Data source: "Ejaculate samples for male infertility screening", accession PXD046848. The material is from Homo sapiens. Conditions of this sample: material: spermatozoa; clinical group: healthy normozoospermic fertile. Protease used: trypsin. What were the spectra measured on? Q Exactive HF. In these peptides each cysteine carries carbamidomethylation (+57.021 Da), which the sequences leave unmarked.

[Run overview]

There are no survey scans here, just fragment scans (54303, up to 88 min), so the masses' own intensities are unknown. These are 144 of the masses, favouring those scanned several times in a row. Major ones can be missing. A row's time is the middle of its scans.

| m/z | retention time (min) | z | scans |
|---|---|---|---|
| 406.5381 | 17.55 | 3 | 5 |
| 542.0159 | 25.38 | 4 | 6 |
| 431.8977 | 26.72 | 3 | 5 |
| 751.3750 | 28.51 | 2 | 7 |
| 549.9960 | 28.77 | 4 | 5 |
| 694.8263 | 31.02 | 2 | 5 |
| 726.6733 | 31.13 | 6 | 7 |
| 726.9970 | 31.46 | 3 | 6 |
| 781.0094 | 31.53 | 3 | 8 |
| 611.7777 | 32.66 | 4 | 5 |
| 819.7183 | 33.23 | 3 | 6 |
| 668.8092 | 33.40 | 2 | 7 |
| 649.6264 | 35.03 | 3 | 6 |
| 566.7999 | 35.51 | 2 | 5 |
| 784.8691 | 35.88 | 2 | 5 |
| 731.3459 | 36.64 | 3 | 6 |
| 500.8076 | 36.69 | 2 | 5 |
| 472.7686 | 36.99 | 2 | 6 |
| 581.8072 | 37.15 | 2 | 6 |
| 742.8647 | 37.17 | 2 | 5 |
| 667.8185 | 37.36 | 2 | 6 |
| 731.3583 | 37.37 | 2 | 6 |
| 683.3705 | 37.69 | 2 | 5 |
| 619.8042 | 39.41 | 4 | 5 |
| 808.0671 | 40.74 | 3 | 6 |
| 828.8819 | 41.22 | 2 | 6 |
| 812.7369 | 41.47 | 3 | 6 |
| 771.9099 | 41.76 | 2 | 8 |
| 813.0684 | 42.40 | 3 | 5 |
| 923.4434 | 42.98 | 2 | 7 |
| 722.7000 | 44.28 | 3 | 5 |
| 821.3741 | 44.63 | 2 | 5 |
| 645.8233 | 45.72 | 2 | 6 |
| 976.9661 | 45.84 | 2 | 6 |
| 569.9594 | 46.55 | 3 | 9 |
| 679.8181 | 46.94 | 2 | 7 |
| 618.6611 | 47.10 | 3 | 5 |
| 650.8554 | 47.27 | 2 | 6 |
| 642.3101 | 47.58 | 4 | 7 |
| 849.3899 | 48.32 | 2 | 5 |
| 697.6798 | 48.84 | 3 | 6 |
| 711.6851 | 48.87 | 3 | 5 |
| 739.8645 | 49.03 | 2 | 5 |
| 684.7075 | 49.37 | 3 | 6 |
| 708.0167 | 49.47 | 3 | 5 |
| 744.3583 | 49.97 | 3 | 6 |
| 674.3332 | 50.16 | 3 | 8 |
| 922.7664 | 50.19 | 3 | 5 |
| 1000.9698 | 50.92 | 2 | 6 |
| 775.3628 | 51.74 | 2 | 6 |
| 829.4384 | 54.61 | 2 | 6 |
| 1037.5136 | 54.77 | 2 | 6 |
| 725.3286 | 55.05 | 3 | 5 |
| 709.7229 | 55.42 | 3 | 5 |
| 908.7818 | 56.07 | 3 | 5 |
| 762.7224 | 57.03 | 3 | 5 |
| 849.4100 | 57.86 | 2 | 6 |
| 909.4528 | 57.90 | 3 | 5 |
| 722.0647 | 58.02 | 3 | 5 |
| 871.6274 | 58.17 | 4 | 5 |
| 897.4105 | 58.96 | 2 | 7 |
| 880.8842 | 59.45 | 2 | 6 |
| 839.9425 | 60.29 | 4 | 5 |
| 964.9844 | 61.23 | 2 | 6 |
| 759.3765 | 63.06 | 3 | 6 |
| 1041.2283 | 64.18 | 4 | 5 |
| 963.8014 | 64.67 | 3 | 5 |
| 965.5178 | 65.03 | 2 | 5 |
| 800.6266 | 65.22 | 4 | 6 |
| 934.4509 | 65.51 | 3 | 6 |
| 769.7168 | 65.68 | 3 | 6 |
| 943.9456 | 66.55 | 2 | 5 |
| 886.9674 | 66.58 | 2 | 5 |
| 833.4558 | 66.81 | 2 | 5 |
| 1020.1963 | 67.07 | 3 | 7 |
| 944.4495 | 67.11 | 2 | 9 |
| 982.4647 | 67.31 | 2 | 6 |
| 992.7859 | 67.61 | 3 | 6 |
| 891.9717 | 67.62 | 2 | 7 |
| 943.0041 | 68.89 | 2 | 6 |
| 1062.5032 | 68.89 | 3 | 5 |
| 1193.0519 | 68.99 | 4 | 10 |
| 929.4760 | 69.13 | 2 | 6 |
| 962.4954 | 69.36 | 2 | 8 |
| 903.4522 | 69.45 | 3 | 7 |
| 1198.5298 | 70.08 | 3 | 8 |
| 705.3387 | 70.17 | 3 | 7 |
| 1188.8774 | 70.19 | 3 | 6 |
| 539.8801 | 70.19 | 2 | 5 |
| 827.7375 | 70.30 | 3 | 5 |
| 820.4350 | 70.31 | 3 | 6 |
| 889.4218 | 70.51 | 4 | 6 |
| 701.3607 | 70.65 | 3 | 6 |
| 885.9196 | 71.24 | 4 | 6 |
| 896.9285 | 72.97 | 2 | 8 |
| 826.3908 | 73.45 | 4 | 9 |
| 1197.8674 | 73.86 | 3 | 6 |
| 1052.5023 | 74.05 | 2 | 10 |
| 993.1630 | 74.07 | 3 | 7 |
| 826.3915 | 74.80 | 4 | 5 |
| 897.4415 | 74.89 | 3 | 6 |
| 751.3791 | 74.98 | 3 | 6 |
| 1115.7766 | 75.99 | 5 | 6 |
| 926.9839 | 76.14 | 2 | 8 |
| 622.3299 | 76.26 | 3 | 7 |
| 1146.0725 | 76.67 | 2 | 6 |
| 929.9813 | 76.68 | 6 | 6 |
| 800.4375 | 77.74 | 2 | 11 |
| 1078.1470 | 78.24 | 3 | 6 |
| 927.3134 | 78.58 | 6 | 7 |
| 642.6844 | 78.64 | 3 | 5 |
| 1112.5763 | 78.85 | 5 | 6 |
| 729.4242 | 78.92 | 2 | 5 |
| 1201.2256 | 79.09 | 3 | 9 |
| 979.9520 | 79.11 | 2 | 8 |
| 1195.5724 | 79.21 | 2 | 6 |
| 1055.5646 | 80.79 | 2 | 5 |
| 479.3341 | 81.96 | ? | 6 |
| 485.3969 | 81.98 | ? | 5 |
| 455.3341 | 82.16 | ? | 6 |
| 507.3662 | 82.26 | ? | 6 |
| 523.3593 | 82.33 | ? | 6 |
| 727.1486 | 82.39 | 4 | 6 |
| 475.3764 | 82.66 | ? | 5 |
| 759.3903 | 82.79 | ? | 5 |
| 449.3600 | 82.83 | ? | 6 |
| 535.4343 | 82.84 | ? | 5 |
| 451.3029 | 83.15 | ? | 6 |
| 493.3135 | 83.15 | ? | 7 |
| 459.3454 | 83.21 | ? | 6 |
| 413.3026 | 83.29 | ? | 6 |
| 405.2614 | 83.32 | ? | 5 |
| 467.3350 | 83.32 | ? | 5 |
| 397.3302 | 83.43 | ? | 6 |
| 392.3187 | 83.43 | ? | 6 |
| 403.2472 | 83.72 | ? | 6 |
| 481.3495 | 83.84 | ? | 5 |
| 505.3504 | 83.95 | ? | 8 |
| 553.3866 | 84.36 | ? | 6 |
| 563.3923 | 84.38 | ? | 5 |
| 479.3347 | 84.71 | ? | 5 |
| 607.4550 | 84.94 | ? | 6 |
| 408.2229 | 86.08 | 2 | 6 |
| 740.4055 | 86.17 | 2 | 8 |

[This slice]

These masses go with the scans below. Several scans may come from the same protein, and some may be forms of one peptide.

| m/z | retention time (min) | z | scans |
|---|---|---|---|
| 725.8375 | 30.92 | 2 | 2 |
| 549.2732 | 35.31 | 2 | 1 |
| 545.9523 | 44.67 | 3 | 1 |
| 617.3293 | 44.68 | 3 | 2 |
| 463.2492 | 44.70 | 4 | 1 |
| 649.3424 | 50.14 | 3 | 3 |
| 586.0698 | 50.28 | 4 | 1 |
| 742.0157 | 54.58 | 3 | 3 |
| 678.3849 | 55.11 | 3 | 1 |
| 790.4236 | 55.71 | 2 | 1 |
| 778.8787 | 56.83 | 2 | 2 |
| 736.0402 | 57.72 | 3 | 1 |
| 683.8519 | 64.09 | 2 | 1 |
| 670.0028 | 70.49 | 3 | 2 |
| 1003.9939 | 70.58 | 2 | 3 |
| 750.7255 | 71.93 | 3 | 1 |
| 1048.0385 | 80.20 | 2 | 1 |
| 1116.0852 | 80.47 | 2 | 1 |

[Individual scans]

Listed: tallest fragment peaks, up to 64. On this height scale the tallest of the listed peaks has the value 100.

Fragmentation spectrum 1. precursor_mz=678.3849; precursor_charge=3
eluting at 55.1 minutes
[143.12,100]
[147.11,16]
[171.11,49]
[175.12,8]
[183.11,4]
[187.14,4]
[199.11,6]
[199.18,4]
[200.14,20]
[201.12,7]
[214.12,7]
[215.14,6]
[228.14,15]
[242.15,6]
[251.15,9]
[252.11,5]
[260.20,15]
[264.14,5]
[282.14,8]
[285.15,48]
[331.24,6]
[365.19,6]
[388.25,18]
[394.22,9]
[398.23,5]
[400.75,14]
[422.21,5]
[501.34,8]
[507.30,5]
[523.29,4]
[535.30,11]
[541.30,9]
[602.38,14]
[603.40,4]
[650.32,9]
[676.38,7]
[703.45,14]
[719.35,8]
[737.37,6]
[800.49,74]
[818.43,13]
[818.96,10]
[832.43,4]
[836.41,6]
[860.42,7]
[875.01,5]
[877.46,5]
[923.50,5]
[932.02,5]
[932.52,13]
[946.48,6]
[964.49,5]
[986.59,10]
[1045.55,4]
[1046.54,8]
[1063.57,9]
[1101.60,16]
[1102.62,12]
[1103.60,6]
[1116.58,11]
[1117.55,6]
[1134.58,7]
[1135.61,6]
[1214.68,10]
Possible sequences:
1. AVNLGLNHLDSVPTTLGALK [0.99]
Peak identities:
- 147.11: y(1)
- 260.20: y(2)
- 331.24: y(3)
- 388.25: y(4)
- 501.34: y(5)
- 602.38: y(6)
- 703.45: y(7)
- 800.49: y(8)
- 400.75: y(8)²⁺
- 986.59: y(10)
- 1101.60: y(11)
- 1214.68: y(12)
- 676.38: y(13)²⁺
- 875.01: y(17)²⁺
- 932.02: y(18)²⁺
- 171.11: b(2)
- 285.15: b(3)
- 932.52: b(9)
- 1134.58: b(11)
- 923.50: y(18)-NH3²⁺
- 1116.58: b(11)-H2O
- 1117.55: b(11)-NH3
- 143.12: a(2)
- 187.14: internal-TL-CO
- 199.11: internal-PT
- 214.12: internal-VN
- 215.14: internal-TL
- 242.15: internal-LGA
- 251.15: internal-HL
- 252.11: internal-NH
- 365.19: internal-LNH
- 422.21: internal-GLNH

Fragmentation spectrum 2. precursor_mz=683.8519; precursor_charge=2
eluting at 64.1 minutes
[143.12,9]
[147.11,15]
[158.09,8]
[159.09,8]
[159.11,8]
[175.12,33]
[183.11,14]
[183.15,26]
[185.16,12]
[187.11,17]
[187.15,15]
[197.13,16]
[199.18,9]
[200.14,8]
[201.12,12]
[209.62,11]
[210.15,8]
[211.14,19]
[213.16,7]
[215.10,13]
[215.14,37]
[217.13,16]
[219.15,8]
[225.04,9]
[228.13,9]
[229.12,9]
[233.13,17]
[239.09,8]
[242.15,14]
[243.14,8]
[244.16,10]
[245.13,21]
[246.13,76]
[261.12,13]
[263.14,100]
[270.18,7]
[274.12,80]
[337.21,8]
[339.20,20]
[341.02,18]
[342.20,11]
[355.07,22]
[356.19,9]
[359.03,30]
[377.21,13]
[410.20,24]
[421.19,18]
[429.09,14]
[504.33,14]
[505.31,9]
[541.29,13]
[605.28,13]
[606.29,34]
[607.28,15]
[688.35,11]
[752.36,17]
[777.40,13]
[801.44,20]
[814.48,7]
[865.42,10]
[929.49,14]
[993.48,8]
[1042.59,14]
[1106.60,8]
Possible sequences:
1. YPLQLFPM(+15.99)WR [0.90]
Peak identities:
- 175.12: y(1)
- 605.28: y(4)
- 752.36: y(5)
- 865.42: y(6)
- 993.48: y(7)
- 1106.60: y(8)
- 261.12: b(2)
- 158.09: y(1)-NH3
- 541.29: y(4)-CH4SO
- 688.35: y(5)-CH4SO
- 801.44: y(6)-CH4SO
- 929.49: y(7)-CH4SO
- 356.19: b(3)-H2O
- 233.13: a(2)
- 159.09: imm. W

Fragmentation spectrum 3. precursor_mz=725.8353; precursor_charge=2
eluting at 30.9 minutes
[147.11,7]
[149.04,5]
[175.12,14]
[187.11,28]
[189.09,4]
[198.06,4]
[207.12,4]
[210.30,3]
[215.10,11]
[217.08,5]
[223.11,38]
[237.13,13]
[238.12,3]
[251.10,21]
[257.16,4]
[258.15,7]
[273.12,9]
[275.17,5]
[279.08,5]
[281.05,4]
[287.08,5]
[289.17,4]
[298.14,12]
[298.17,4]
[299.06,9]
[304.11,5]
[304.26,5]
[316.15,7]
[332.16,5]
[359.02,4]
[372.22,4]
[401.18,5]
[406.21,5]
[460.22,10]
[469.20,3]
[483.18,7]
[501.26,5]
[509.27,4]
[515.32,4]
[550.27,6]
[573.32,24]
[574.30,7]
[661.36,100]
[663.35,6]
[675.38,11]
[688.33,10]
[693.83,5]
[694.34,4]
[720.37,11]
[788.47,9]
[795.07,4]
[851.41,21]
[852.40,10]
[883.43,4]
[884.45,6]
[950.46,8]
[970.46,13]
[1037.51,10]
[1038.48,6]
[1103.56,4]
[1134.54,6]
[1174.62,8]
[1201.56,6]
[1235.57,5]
Possible sequences:
1. SYYSVYDLGNNR [0.99]
Peak identities:
- 175.12: y(1)
- 289.17: y(2)
- 460.22: y(4)
- 573.32: y(5)
- 688.33: y(6)
- 851.41: y(7)
- 950.46: y(8)
- 1037.51: y(9)
- 251.10: b(2)
- 483.18: b(4)-H2O
- 223.11: a(2)
Likely also present: DVTYSYGLGSCVK, charge 2, m/z 724.84; its peaks: y(1) 147.11, b(2) 215.10, b(3) 316.15, y(3) 406.21, y(5) 550.27, y(6) 663.35, y(8) 883.43

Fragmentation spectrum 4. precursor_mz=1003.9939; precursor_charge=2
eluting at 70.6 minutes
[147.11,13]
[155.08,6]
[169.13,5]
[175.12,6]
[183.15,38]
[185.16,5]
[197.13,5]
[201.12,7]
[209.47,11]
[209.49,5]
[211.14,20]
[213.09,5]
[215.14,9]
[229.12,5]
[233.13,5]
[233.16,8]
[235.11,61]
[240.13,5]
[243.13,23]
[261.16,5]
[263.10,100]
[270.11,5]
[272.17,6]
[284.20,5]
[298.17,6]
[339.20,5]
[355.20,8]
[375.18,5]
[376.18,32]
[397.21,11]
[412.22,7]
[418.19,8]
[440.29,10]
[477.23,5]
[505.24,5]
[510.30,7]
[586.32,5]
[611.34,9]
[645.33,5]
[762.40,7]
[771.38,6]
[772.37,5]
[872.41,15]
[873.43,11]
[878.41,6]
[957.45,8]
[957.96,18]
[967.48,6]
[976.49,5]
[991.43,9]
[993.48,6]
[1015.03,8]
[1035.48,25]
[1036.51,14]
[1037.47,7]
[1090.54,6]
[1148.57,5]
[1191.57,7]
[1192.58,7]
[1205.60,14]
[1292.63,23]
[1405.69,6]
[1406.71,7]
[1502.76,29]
Possible sequences:
1. DFLEPLSGLYTCTLSYK [0.99]
Peak identities:
- 147.11: y(1)
- 397.21: y(3)
- 510.30: y(4)
- 611.34: y(5)
- 771.38: y(6)
- 872.41: y(7)
- 1035.48: y(8)
- 1148.57: y(9)
- 1205.60: y(10)
- 1292.63: y(11)
- 1405.69: y(12)
- 1502.76: y(13)
- 263.10: b(2)
- 376.18: b(3)
- 505.24: b(4)
- 235.11: a(2)
- 183.15: internal-PL-CO
- 197.13: internal-TL-H2O
- 201.12: internal-LS
- 211.14: internal-PL
- 215.14: internal-TL
- 261.16: internal-FL
- 355.20: internal-PLSG

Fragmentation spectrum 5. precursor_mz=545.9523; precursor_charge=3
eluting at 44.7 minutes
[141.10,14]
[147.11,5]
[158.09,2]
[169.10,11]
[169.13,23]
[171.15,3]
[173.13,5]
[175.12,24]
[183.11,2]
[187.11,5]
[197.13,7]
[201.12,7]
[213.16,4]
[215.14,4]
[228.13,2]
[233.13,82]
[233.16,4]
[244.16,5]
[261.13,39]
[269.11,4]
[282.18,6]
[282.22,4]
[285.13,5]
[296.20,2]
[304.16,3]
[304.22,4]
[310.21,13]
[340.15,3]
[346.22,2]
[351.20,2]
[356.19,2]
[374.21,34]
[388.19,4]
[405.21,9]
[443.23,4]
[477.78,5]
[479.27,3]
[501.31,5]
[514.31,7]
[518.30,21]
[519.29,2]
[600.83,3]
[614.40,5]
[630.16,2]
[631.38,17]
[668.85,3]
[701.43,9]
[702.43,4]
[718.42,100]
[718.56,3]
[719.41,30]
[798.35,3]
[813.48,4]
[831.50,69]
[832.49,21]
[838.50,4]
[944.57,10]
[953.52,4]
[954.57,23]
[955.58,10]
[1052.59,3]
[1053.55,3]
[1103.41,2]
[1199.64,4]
Possible sequences:
1. PAMHFVDHSLQVVR [0.90]
Peak identities:
- 175.12: y(1)
- 501.31: y(4)
- 614.40: y(5)
- 701.43: y(6)
- 838.50: y(7)
- 953.52: y(8)
- 1052.59: y(9)
- 1199.64: y(10)
- 668.85: y(11)²⁺
- 169.10: b(2)
- 798.35: b(7)
- 158.09: y(1)-NH3
- 141.10: a(2)

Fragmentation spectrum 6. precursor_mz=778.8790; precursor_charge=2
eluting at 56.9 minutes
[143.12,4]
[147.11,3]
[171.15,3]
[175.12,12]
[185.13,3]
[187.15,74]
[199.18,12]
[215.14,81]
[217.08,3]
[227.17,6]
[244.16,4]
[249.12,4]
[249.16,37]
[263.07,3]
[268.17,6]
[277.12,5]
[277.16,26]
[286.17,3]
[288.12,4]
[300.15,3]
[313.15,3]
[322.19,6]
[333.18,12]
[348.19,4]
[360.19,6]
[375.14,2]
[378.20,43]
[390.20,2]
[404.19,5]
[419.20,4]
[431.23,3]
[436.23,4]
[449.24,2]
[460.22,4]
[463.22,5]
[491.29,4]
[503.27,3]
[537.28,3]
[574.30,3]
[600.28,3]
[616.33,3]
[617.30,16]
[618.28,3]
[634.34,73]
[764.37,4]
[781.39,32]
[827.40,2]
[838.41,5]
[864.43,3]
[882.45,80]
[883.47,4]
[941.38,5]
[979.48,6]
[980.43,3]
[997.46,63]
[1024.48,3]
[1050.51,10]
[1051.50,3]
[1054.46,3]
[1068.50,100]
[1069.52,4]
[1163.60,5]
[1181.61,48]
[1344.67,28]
Possible sequences:
1. LIFELYCDVCPK [0.90]
Peak identities:
- 147.11: y(1)
- 244.16: y(2)
- 404.19: y(3)
- 503.27: y(4)
- 618.28: y(5)
- 941.38: y(7)
- 1054.46: y(8)
- 227.17: b(2)
- 600.28: y(5)-H2O
- 199.18: a(2)

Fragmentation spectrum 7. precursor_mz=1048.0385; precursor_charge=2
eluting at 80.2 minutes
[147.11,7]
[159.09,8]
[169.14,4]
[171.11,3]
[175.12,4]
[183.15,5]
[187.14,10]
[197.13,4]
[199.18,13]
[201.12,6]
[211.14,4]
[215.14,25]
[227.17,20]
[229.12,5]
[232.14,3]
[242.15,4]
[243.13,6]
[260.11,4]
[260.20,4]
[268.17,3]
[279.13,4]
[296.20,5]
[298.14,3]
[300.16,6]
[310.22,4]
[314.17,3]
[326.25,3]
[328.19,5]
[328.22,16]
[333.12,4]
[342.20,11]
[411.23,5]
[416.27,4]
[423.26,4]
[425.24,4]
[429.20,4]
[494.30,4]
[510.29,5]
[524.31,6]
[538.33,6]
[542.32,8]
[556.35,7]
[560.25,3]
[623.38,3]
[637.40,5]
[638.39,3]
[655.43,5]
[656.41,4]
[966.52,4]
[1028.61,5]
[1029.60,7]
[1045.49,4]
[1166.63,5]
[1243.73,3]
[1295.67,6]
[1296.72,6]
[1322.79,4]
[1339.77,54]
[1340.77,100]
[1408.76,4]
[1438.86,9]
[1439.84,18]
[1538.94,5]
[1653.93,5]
Possible sequences:
1. DLEM(+15.99)QIENLKEELAYLK [0.45]
2. other [0.55]
Peak identities:
- 147.11: y(1)
- 260.20: y(2)
- 423.26: y(3)
- 494.30: y(4)
- 229.12: b(2)
- 201.12: a(2)

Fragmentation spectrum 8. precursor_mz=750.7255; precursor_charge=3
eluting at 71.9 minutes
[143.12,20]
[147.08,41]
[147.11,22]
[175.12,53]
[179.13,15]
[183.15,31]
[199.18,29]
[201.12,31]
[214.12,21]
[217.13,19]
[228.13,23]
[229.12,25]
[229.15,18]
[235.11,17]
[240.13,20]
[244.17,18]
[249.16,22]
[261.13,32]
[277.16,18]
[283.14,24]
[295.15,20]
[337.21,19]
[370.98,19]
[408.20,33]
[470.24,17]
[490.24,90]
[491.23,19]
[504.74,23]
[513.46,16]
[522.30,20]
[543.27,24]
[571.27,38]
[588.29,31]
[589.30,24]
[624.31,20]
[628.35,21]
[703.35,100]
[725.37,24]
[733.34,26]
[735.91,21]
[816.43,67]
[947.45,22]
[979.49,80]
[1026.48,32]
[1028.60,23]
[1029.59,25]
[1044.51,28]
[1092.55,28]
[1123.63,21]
Possible sequences:
1. LPESIGQMTSLLYLNVSNNR selected as M+1 [0.90]
Peak identities:
- 175.12: y(1)
- 490.24: y(4)
- 589.30: y(5)
- 703.35: y(6)
- 816.43: y(7)
- 979.49: y(8)
- 725.37: b(7)
- 1044.51: b(10)
- 522.30: b(5)-H2O
- 1026.48: b(10)-H2O
- 183.15: a(2)

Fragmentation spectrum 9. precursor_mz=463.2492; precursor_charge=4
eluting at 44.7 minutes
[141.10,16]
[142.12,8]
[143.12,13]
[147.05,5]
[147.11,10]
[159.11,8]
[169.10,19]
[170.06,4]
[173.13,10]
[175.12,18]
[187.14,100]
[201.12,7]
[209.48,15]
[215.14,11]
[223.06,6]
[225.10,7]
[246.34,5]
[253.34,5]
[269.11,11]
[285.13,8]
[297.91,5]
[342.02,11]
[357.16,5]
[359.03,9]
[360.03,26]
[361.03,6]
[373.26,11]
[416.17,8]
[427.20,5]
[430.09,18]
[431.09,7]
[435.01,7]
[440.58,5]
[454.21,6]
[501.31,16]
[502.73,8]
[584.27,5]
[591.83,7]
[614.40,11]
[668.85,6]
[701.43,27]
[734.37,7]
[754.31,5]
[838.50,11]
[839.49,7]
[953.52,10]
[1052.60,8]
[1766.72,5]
Against scan 5, this peptide measures about 214.13 Da heavier. The peaks in common include that scan's y(1), y(4), y(5), y(6), y(7), y(8), y(9) and y(11)²⁺.
Possible sequences:
1. TLPAMHFVDHSLQVVR [0.99]
Peak identities:
- 175.12: y(1)
- 373.26: y(3)
- 501.31: y(4)
- 614.40: y(5)
- 701.43: y(6)
- 838.50: y(7)
- 953.52: y(8)
- 1052.60: y(9)
- 668.85: y(11)²⁺
- 734.37: y(12)²⁺
- 215.14: b(2)
- 591.83: y(10)-NH3²⁺
- 187.14: a(2)
- 141.10: internal-PA-CO
- 169.10: internal-PA
- 173.13: internal-SL-CO
- 201.12: internal-SL
- 269.11: internal-MH
- 285.13: internal-HF
- 416.17: internal-MHF
- 584.27: internal-PAMHF

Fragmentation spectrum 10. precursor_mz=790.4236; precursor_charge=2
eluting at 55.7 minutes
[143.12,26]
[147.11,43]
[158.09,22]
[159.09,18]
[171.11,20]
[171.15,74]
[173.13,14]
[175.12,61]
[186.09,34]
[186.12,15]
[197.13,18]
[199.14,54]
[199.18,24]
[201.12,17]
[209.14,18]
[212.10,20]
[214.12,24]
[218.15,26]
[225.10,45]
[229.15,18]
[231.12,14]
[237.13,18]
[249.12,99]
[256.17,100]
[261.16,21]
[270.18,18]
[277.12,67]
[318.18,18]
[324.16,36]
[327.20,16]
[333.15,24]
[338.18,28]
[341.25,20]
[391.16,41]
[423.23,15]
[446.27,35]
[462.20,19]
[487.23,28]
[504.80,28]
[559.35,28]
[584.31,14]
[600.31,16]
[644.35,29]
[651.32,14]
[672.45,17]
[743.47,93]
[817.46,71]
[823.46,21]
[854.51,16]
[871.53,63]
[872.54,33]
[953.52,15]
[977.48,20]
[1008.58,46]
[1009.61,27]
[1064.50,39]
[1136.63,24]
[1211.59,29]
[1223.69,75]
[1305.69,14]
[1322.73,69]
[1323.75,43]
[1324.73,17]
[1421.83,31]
Possible sequences:
1. VVGLFSCPNFQIAK [0.90]
Peak identities:
- 147.11: y(1)
- 218.15: y(2)
- 817.46: y(7)
- 977.48: y(8)
- 1211.59: y(10)
- 199.14: b(2)
- 256.17: b(3)
- 201.12: y(2)-NH3
- 171.15: a(2)
- 318.18: internal-GLF
- 487.23: internal-PNFQ

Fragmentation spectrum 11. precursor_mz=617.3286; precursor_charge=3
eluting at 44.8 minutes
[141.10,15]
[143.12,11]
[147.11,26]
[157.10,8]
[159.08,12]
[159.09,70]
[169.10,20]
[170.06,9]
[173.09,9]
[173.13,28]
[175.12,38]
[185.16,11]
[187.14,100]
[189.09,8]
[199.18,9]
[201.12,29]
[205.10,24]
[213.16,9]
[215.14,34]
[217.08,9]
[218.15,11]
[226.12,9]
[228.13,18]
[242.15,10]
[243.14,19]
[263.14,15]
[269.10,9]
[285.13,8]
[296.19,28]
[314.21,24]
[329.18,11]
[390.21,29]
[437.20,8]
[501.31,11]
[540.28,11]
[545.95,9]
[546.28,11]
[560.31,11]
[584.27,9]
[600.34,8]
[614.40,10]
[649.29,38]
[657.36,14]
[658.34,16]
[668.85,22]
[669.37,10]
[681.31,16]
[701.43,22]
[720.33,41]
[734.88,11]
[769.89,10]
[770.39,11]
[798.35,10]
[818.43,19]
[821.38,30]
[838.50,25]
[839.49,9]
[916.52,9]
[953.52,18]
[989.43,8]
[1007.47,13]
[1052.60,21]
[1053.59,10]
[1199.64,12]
The same neutral mass as scan 9, at another charge and at about the same time. Recurring here: that scan's y(1), y(4), y(5), y(6), y(7), y(8), y(9) and y(11)²⁺.
Possible sequences:
1. TLPAMHFVDHSLQVVR [0.99]
Peak identities:
- 175.12: y(1)
- 501.31: y(4)
- 614.40: y(5)
- 701.43: y(6)
- 838.50: y(7)
- 953.52: y(8)
- 1052.60: y(9)
- 1199.64: y(10)
- 600.34: y(10)²⁺
- 668.85: y(11)²⁺
- 769.89: y(13)²⁺
- 818.43: y(14)²⁺
- 545.95: y(14)³⁺
- 215.14: b(2)
- 187.14: a(2)
- 329.18: internal-SLQ
- 584.27: internal-PAMHF
- 770.39: y(13)²⁺ iso1

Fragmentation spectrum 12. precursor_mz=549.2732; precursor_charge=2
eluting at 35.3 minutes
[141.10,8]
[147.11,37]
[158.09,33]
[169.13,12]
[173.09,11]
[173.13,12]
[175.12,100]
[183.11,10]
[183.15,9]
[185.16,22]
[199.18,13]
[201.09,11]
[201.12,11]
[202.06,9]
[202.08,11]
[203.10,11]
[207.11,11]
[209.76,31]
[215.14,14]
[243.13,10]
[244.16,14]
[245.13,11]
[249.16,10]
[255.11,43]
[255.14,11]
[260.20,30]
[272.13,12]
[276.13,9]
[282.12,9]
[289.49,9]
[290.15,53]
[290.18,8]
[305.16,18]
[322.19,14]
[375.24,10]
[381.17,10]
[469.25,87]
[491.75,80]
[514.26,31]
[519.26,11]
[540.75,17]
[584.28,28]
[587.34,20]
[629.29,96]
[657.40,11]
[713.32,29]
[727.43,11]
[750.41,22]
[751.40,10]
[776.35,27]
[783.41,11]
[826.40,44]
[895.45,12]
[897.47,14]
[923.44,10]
Possible sequences:
1. DRIEDFFR [0.99]
Peak identities:
- 175.12: y(1)
- 322.19: y(2)
- 469.25: y(3)
- 584.28: y(4)
- 713.32: y(5)
- 826.40: y(6)
- 491.75: y(7)²⁺
- 272.13: b(2)
- 514.26: b(4)
- 629.29: b(5)
- 776.35: b(6)
- 923.44: b(7)
- 158.09: y(1)-NH3
- 305.16: y(2)-NH3
- 255.11: b(2)-NH3
- 540.75: precursor-NH3²⁺
- 215.14: internal-IE-CO
- 243.13: internal-IE

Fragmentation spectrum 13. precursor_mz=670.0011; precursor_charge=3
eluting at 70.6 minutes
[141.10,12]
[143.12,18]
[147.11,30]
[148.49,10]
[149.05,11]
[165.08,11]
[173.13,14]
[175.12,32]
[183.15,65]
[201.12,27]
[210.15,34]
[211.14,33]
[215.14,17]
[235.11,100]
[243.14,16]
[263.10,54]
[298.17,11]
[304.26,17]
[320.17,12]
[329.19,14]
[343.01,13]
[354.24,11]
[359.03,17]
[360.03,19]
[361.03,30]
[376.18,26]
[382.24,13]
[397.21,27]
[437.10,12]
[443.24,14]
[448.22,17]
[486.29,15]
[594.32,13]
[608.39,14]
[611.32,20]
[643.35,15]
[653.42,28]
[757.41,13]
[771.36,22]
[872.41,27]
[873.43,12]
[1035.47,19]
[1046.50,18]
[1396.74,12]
Possible sequences:
1. DFLEPLSGLYTCTLSYK selected as M+1 [0.90]
Peak identities:
- 147.11: y(1)
- 397.21: y(3)
- 771.36: y(6)
- 872.41: y(7)
- 1035.47: y(8)
- 263.10: b(2)
- 376.18: b(3)
- 594.32: y(5)-NH3
- 235.11: a(2)
- 298.17: internal-PLS

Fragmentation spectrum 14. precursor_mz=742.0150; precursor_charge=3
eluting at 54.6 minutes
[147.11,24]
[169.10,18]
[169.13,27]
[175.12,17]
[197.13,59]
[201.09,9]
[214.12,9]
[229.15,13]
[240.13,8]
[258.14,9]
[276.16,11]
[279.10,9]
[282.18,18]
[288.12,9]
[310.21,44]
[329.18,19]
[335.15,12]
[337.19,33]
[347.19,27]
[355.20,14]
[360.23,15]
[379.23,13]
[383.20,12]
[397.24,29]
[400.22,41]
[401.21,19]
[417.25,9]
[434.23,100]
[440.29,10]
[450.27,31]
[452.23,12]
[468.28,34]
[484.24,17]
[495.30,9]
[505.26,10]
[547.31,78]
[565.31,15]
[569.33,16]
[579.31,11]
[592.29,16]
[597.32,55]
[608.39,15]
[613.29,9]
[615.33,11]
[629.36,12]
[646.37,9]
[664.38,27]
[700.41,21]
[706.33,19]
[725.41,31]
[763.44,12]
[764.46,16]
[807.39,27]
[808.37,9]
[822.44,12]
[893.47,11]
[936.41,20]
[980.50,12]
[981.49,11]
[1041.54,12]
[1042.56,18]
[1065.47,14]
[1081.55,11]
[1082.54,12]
Possible sequences:
1. PALYLAALDCAEETNSAVCR [0.99]
Peak identities:
- 175.12: y(1)
- 335.15: y(2)
- 434.23: y(3)
- 505.26: y(4)
- 592.29: y(5)
- 706.33: y(6)
- 807.39: y(7)
- 936.41: y(8)
- 1065.47: y(9)
- 169.10: b(2)
- 282.18: b(3)
- 629.36: b(6)
- 700.41: b(7)
- 258.14: internal-SAV

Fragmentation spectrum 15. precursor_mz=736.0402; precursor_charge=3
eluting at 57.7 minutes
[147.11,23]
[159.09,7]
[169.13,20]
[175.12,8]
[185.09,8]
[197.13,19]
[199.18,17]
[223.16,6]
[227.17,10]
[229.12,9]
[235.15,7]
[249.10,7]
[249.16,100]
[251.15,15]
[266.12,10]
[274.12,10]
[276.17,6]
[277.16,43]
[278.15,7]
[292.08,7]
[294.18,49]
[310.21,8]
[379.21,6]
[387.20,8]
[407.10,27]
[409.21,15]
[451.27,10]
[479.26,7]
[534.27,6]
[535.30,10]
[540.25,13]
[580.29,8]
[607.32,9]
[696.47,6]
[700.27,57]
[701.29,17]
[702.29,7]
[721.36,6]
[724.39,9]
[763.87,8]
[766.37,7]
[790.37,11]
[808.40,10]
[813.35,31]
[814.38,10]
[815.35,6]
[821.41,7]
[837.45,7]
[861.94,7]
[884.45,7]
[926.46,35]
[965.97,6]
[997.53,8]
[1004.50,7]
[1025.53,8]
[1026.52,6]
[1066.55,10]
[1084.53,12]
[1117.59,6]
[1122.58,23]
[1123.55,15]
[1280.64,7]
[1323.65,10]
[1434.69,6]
Possible sequences:
1. IYVELHQNSPVLICMDFK [0.99]
Peak identities:
- 147.11: y(1)
- 294.18: y(2)
- 409.21: y(3)
- 540.25: y(4)
- 700.27: y(5)
- 813.35: y(6)
- 926.46: y(7)
- 1025.53: y(8)
- 1122.58: y(9)
- 1323.65: y(11)
- 277.16: b(2)
- 997.53: b(8)
- 1084.53: b(9)
- 1434.69: y(12)-NH3
- 1066.55: b(9)-H2O
- 249.16: a(2)
- 169.13: internal-PV-CO
- 185.09: internal-SP
- 197.13: internal-PV
- 199.18: internal-LI-CO
- 223.16: internal-LH-CO
- 227.17: internal-LI
- 229.12: internal-VE
- 251.15: internal-LH
- 266.12: internal-HQ
- 274.12: internal-IC
- 292.08: internal-CM
- 379.21: internal-LHQ
- 387.20: internal-LIC
- 479.26: internal-VELH

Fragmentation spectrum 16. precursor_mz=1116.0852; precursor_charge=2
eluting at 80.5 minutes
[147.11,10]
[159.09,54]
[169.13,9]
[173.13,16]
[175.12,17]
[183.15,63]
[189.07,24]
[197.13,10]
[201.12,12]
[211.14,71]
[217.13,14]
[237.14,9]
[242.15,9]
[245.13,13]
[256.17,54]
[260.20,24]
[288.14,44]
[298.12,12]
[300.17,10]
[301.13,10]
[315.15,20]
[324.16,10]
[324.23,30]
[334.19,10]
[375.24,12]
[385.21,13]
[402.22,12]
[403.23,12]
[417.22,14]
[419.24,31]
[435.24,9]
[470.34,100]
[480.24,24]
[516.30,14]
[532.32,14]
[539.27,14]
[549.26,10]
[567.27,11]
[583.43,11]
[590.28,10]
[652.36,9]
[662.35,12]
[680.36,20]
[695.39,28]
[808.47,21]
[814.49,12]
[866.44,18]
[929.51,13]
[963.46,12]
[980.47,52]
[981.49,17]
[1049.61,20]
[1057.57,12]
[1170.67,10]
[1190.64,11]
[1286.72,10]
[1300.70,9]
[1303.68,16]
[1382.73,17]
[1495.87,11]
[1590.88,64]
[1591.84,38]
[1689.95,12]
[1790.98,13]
Possible sequences:
1. MGVLDGVLM(+15.99)ELQDCALPLLK [0.99]
Peak identities:
- 147.11: y(1)
- 260.20: y(2)
- 470.34: y(4)
- 583.43: y(5)
- 814.49: y(7)
- 929.51: y(8)
- 1057.57: y(9)
- 1170.67: y(10)
- 189.07: b(2)
- 288.14: b(3)
- 1382.73: y(12)-CH4SO

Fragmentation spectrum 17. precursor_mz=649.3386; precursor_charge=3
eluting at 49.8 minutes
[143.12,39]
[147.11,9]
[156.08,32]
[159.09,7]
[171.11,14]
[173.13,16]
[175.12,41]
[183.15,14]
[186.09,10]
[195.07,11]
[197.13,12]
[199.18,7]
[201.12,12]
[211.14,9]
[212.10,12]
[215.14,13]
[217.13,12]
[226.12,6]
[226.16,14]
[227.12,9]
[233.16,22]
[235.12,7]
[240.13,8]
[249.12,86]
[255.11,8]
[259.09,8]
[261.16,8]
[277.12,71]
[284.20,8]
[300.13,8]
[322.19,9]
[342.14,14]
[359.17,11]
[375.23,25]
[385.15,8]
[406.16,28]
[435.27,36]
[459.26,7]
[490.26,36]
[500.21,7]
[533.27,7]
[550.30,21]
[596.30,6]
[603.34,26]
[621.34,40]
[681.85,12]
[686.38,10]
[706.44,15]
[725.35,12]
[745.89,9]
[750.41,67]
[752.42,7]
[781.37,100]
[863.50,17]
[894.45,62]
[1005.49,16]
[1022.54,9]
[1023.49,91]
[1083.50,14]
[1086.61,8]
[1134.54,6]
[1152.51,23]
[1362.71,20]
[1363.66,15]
Possible sequences:
1. NPFPKPGESEIFIDSIR [0.99]
Peak identities:
- 175.12: y(1)
- 375.23: y(3)
- 490.26: y(4)
- 603.34: y(5)
- 750.41: y(6)
- 863.50: y(7)
- 681.85: y(12)²⁺
- 745.89: y(13)²⁺
- 212.10: b(2)
- 359.17: b(3)
- 1083.50: b(10)
- 596.30: y(10)-NH3²⁺
- 195.07: b(2)-NH3
- 342.14: b(3)-NH3

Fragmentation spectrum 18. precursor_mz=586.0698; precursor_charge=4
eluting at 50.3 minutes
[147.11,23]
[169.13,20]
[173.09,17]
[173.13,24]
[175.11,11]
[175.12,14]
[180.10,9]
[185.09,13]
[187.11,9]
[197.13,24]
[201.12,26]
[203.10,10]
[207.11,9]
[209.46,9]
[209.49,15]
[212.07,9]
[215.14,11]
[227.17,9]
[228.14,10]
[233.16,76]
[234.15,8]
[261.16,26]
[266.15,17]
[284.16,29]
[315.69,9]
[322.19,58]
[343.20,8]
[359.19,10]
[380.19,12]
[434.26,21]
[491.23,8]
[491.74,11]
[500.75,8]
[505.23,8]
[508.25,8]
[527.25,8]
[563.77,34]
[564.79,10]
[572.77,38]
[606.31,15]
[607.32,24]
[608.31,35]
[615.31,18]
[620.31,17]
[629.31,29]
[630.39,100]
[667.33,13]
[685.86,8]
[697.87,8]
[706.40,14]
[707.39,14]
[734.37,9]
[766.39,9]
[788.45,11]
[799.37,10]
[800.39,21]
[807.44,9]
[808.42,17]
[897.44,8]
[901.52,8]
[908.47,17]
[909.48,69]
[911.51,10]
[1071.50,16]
Possible sequences:
1. ELHEVGLHDNLLNNIPVSISK [0.90]
Peak identities:
- 147.11: y(1)
- 234.15: y(2)
- 434.26: y(4)
- 630.39: y(6)
- 315.69: y(6)²⁺
- 380.19: b(3)
- 608.31: b(5)
- 572.77: b(10)²⁺
- 629.31: b(11)²⁺
- 685.86: b(12)²⁺
- 491.23: b(4)-H2O
- 563.77: b(10)-H2O²⁺
- 620.31: b(11)-H2O²⁺
- 734.37: b(13)-NH3²⁺
- 215.14: a(2)
- 266.15: internal-PVS-H2O
- 284.16: internal-PVS

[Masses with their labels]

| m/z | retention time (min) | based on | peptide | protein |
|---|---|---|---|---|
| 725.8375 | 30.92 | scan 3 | SYYSVYDLGNNR | PGC |
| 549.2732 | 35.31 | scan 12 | DRIEDFFR | ZPBP2 |
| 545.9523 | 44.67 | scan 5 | PAMHFVDHSLQVVR | ZPBP2 |
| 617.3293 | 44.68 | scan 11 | TLPAMHFVDHSLQVVR | ZPBP2 |
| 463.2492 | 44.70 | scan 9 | TLPAMHFVDHSLQVVR | ZPBP2 |
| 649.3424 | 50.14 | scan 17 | NPFPKPGESEIFIDSIR | LRRC18 |
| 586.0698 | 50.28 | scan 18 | ELHEVGLHDNLLNNIPVSISK | LRRC18 |
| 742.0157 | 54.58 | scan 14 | PALYLAALDCAEETNSAVCR | QSOX1 |
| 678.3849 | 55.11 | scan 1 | AVNLGLNHLDSVPTTLGALK | LRRC18 |
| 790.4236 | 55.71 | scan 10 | VVGLFSCPNFQIAK | PPIL6 |
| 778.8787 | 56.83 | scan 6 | LIFELYCDVCPK | PPIL6 |
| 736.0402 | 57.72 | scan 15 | IYVELHQNSPVLICMDFK | ZPBP2 |
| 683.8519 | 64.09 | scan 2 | YPLQLFPM(+15.99)WR | STEAP4 |
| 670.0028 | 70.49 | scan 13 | DFLEPLSGLYTCTLSYK selected as M+1 | ZPBP2 |
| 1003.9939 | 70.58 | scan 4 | DFLEPLSGLYTCTLSYK | ZPBP2 |
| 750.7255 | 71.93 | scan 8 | LPESIGQMTSLLYLNVSNNR selected as M+1 | LRRC18 |
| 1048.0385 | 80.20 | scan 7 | DLEM(+15.99)QIENLKEELAYLK (only a guess) | KRT17 (or a close relative), a contaminant, if the peptide is right |
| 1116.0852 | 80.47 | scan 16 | MGVLDGVLM(+15.99)ELQDCALPLLK | MDH1 |

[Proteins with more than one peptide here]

- Scans 1, 8, 17 and 18: 4 peptides of Leucine-rich repeat-containing protein 18 (LRRC18, Q8N456). These scans cover residues 88-107, 125-165 and 177-193 of its 261 residues.
- Scans 4, 5, 9, 11, 12, 13 and 15: 5 peptides of Zona pellucida-binding protein 2 (ZPBP2, Q6X784). These scans cover residues 42-59, 98-114, 239-246 and 259-274 of its 338 residues.
- Scans 6 and 10: 2 peptides of Probable inactive peptidyl-prolyl cis-trans isomerase-like 6 (PPIL6, Q8IXY8). These scans cover residues 28-41 and 158-169 of its 311 residues.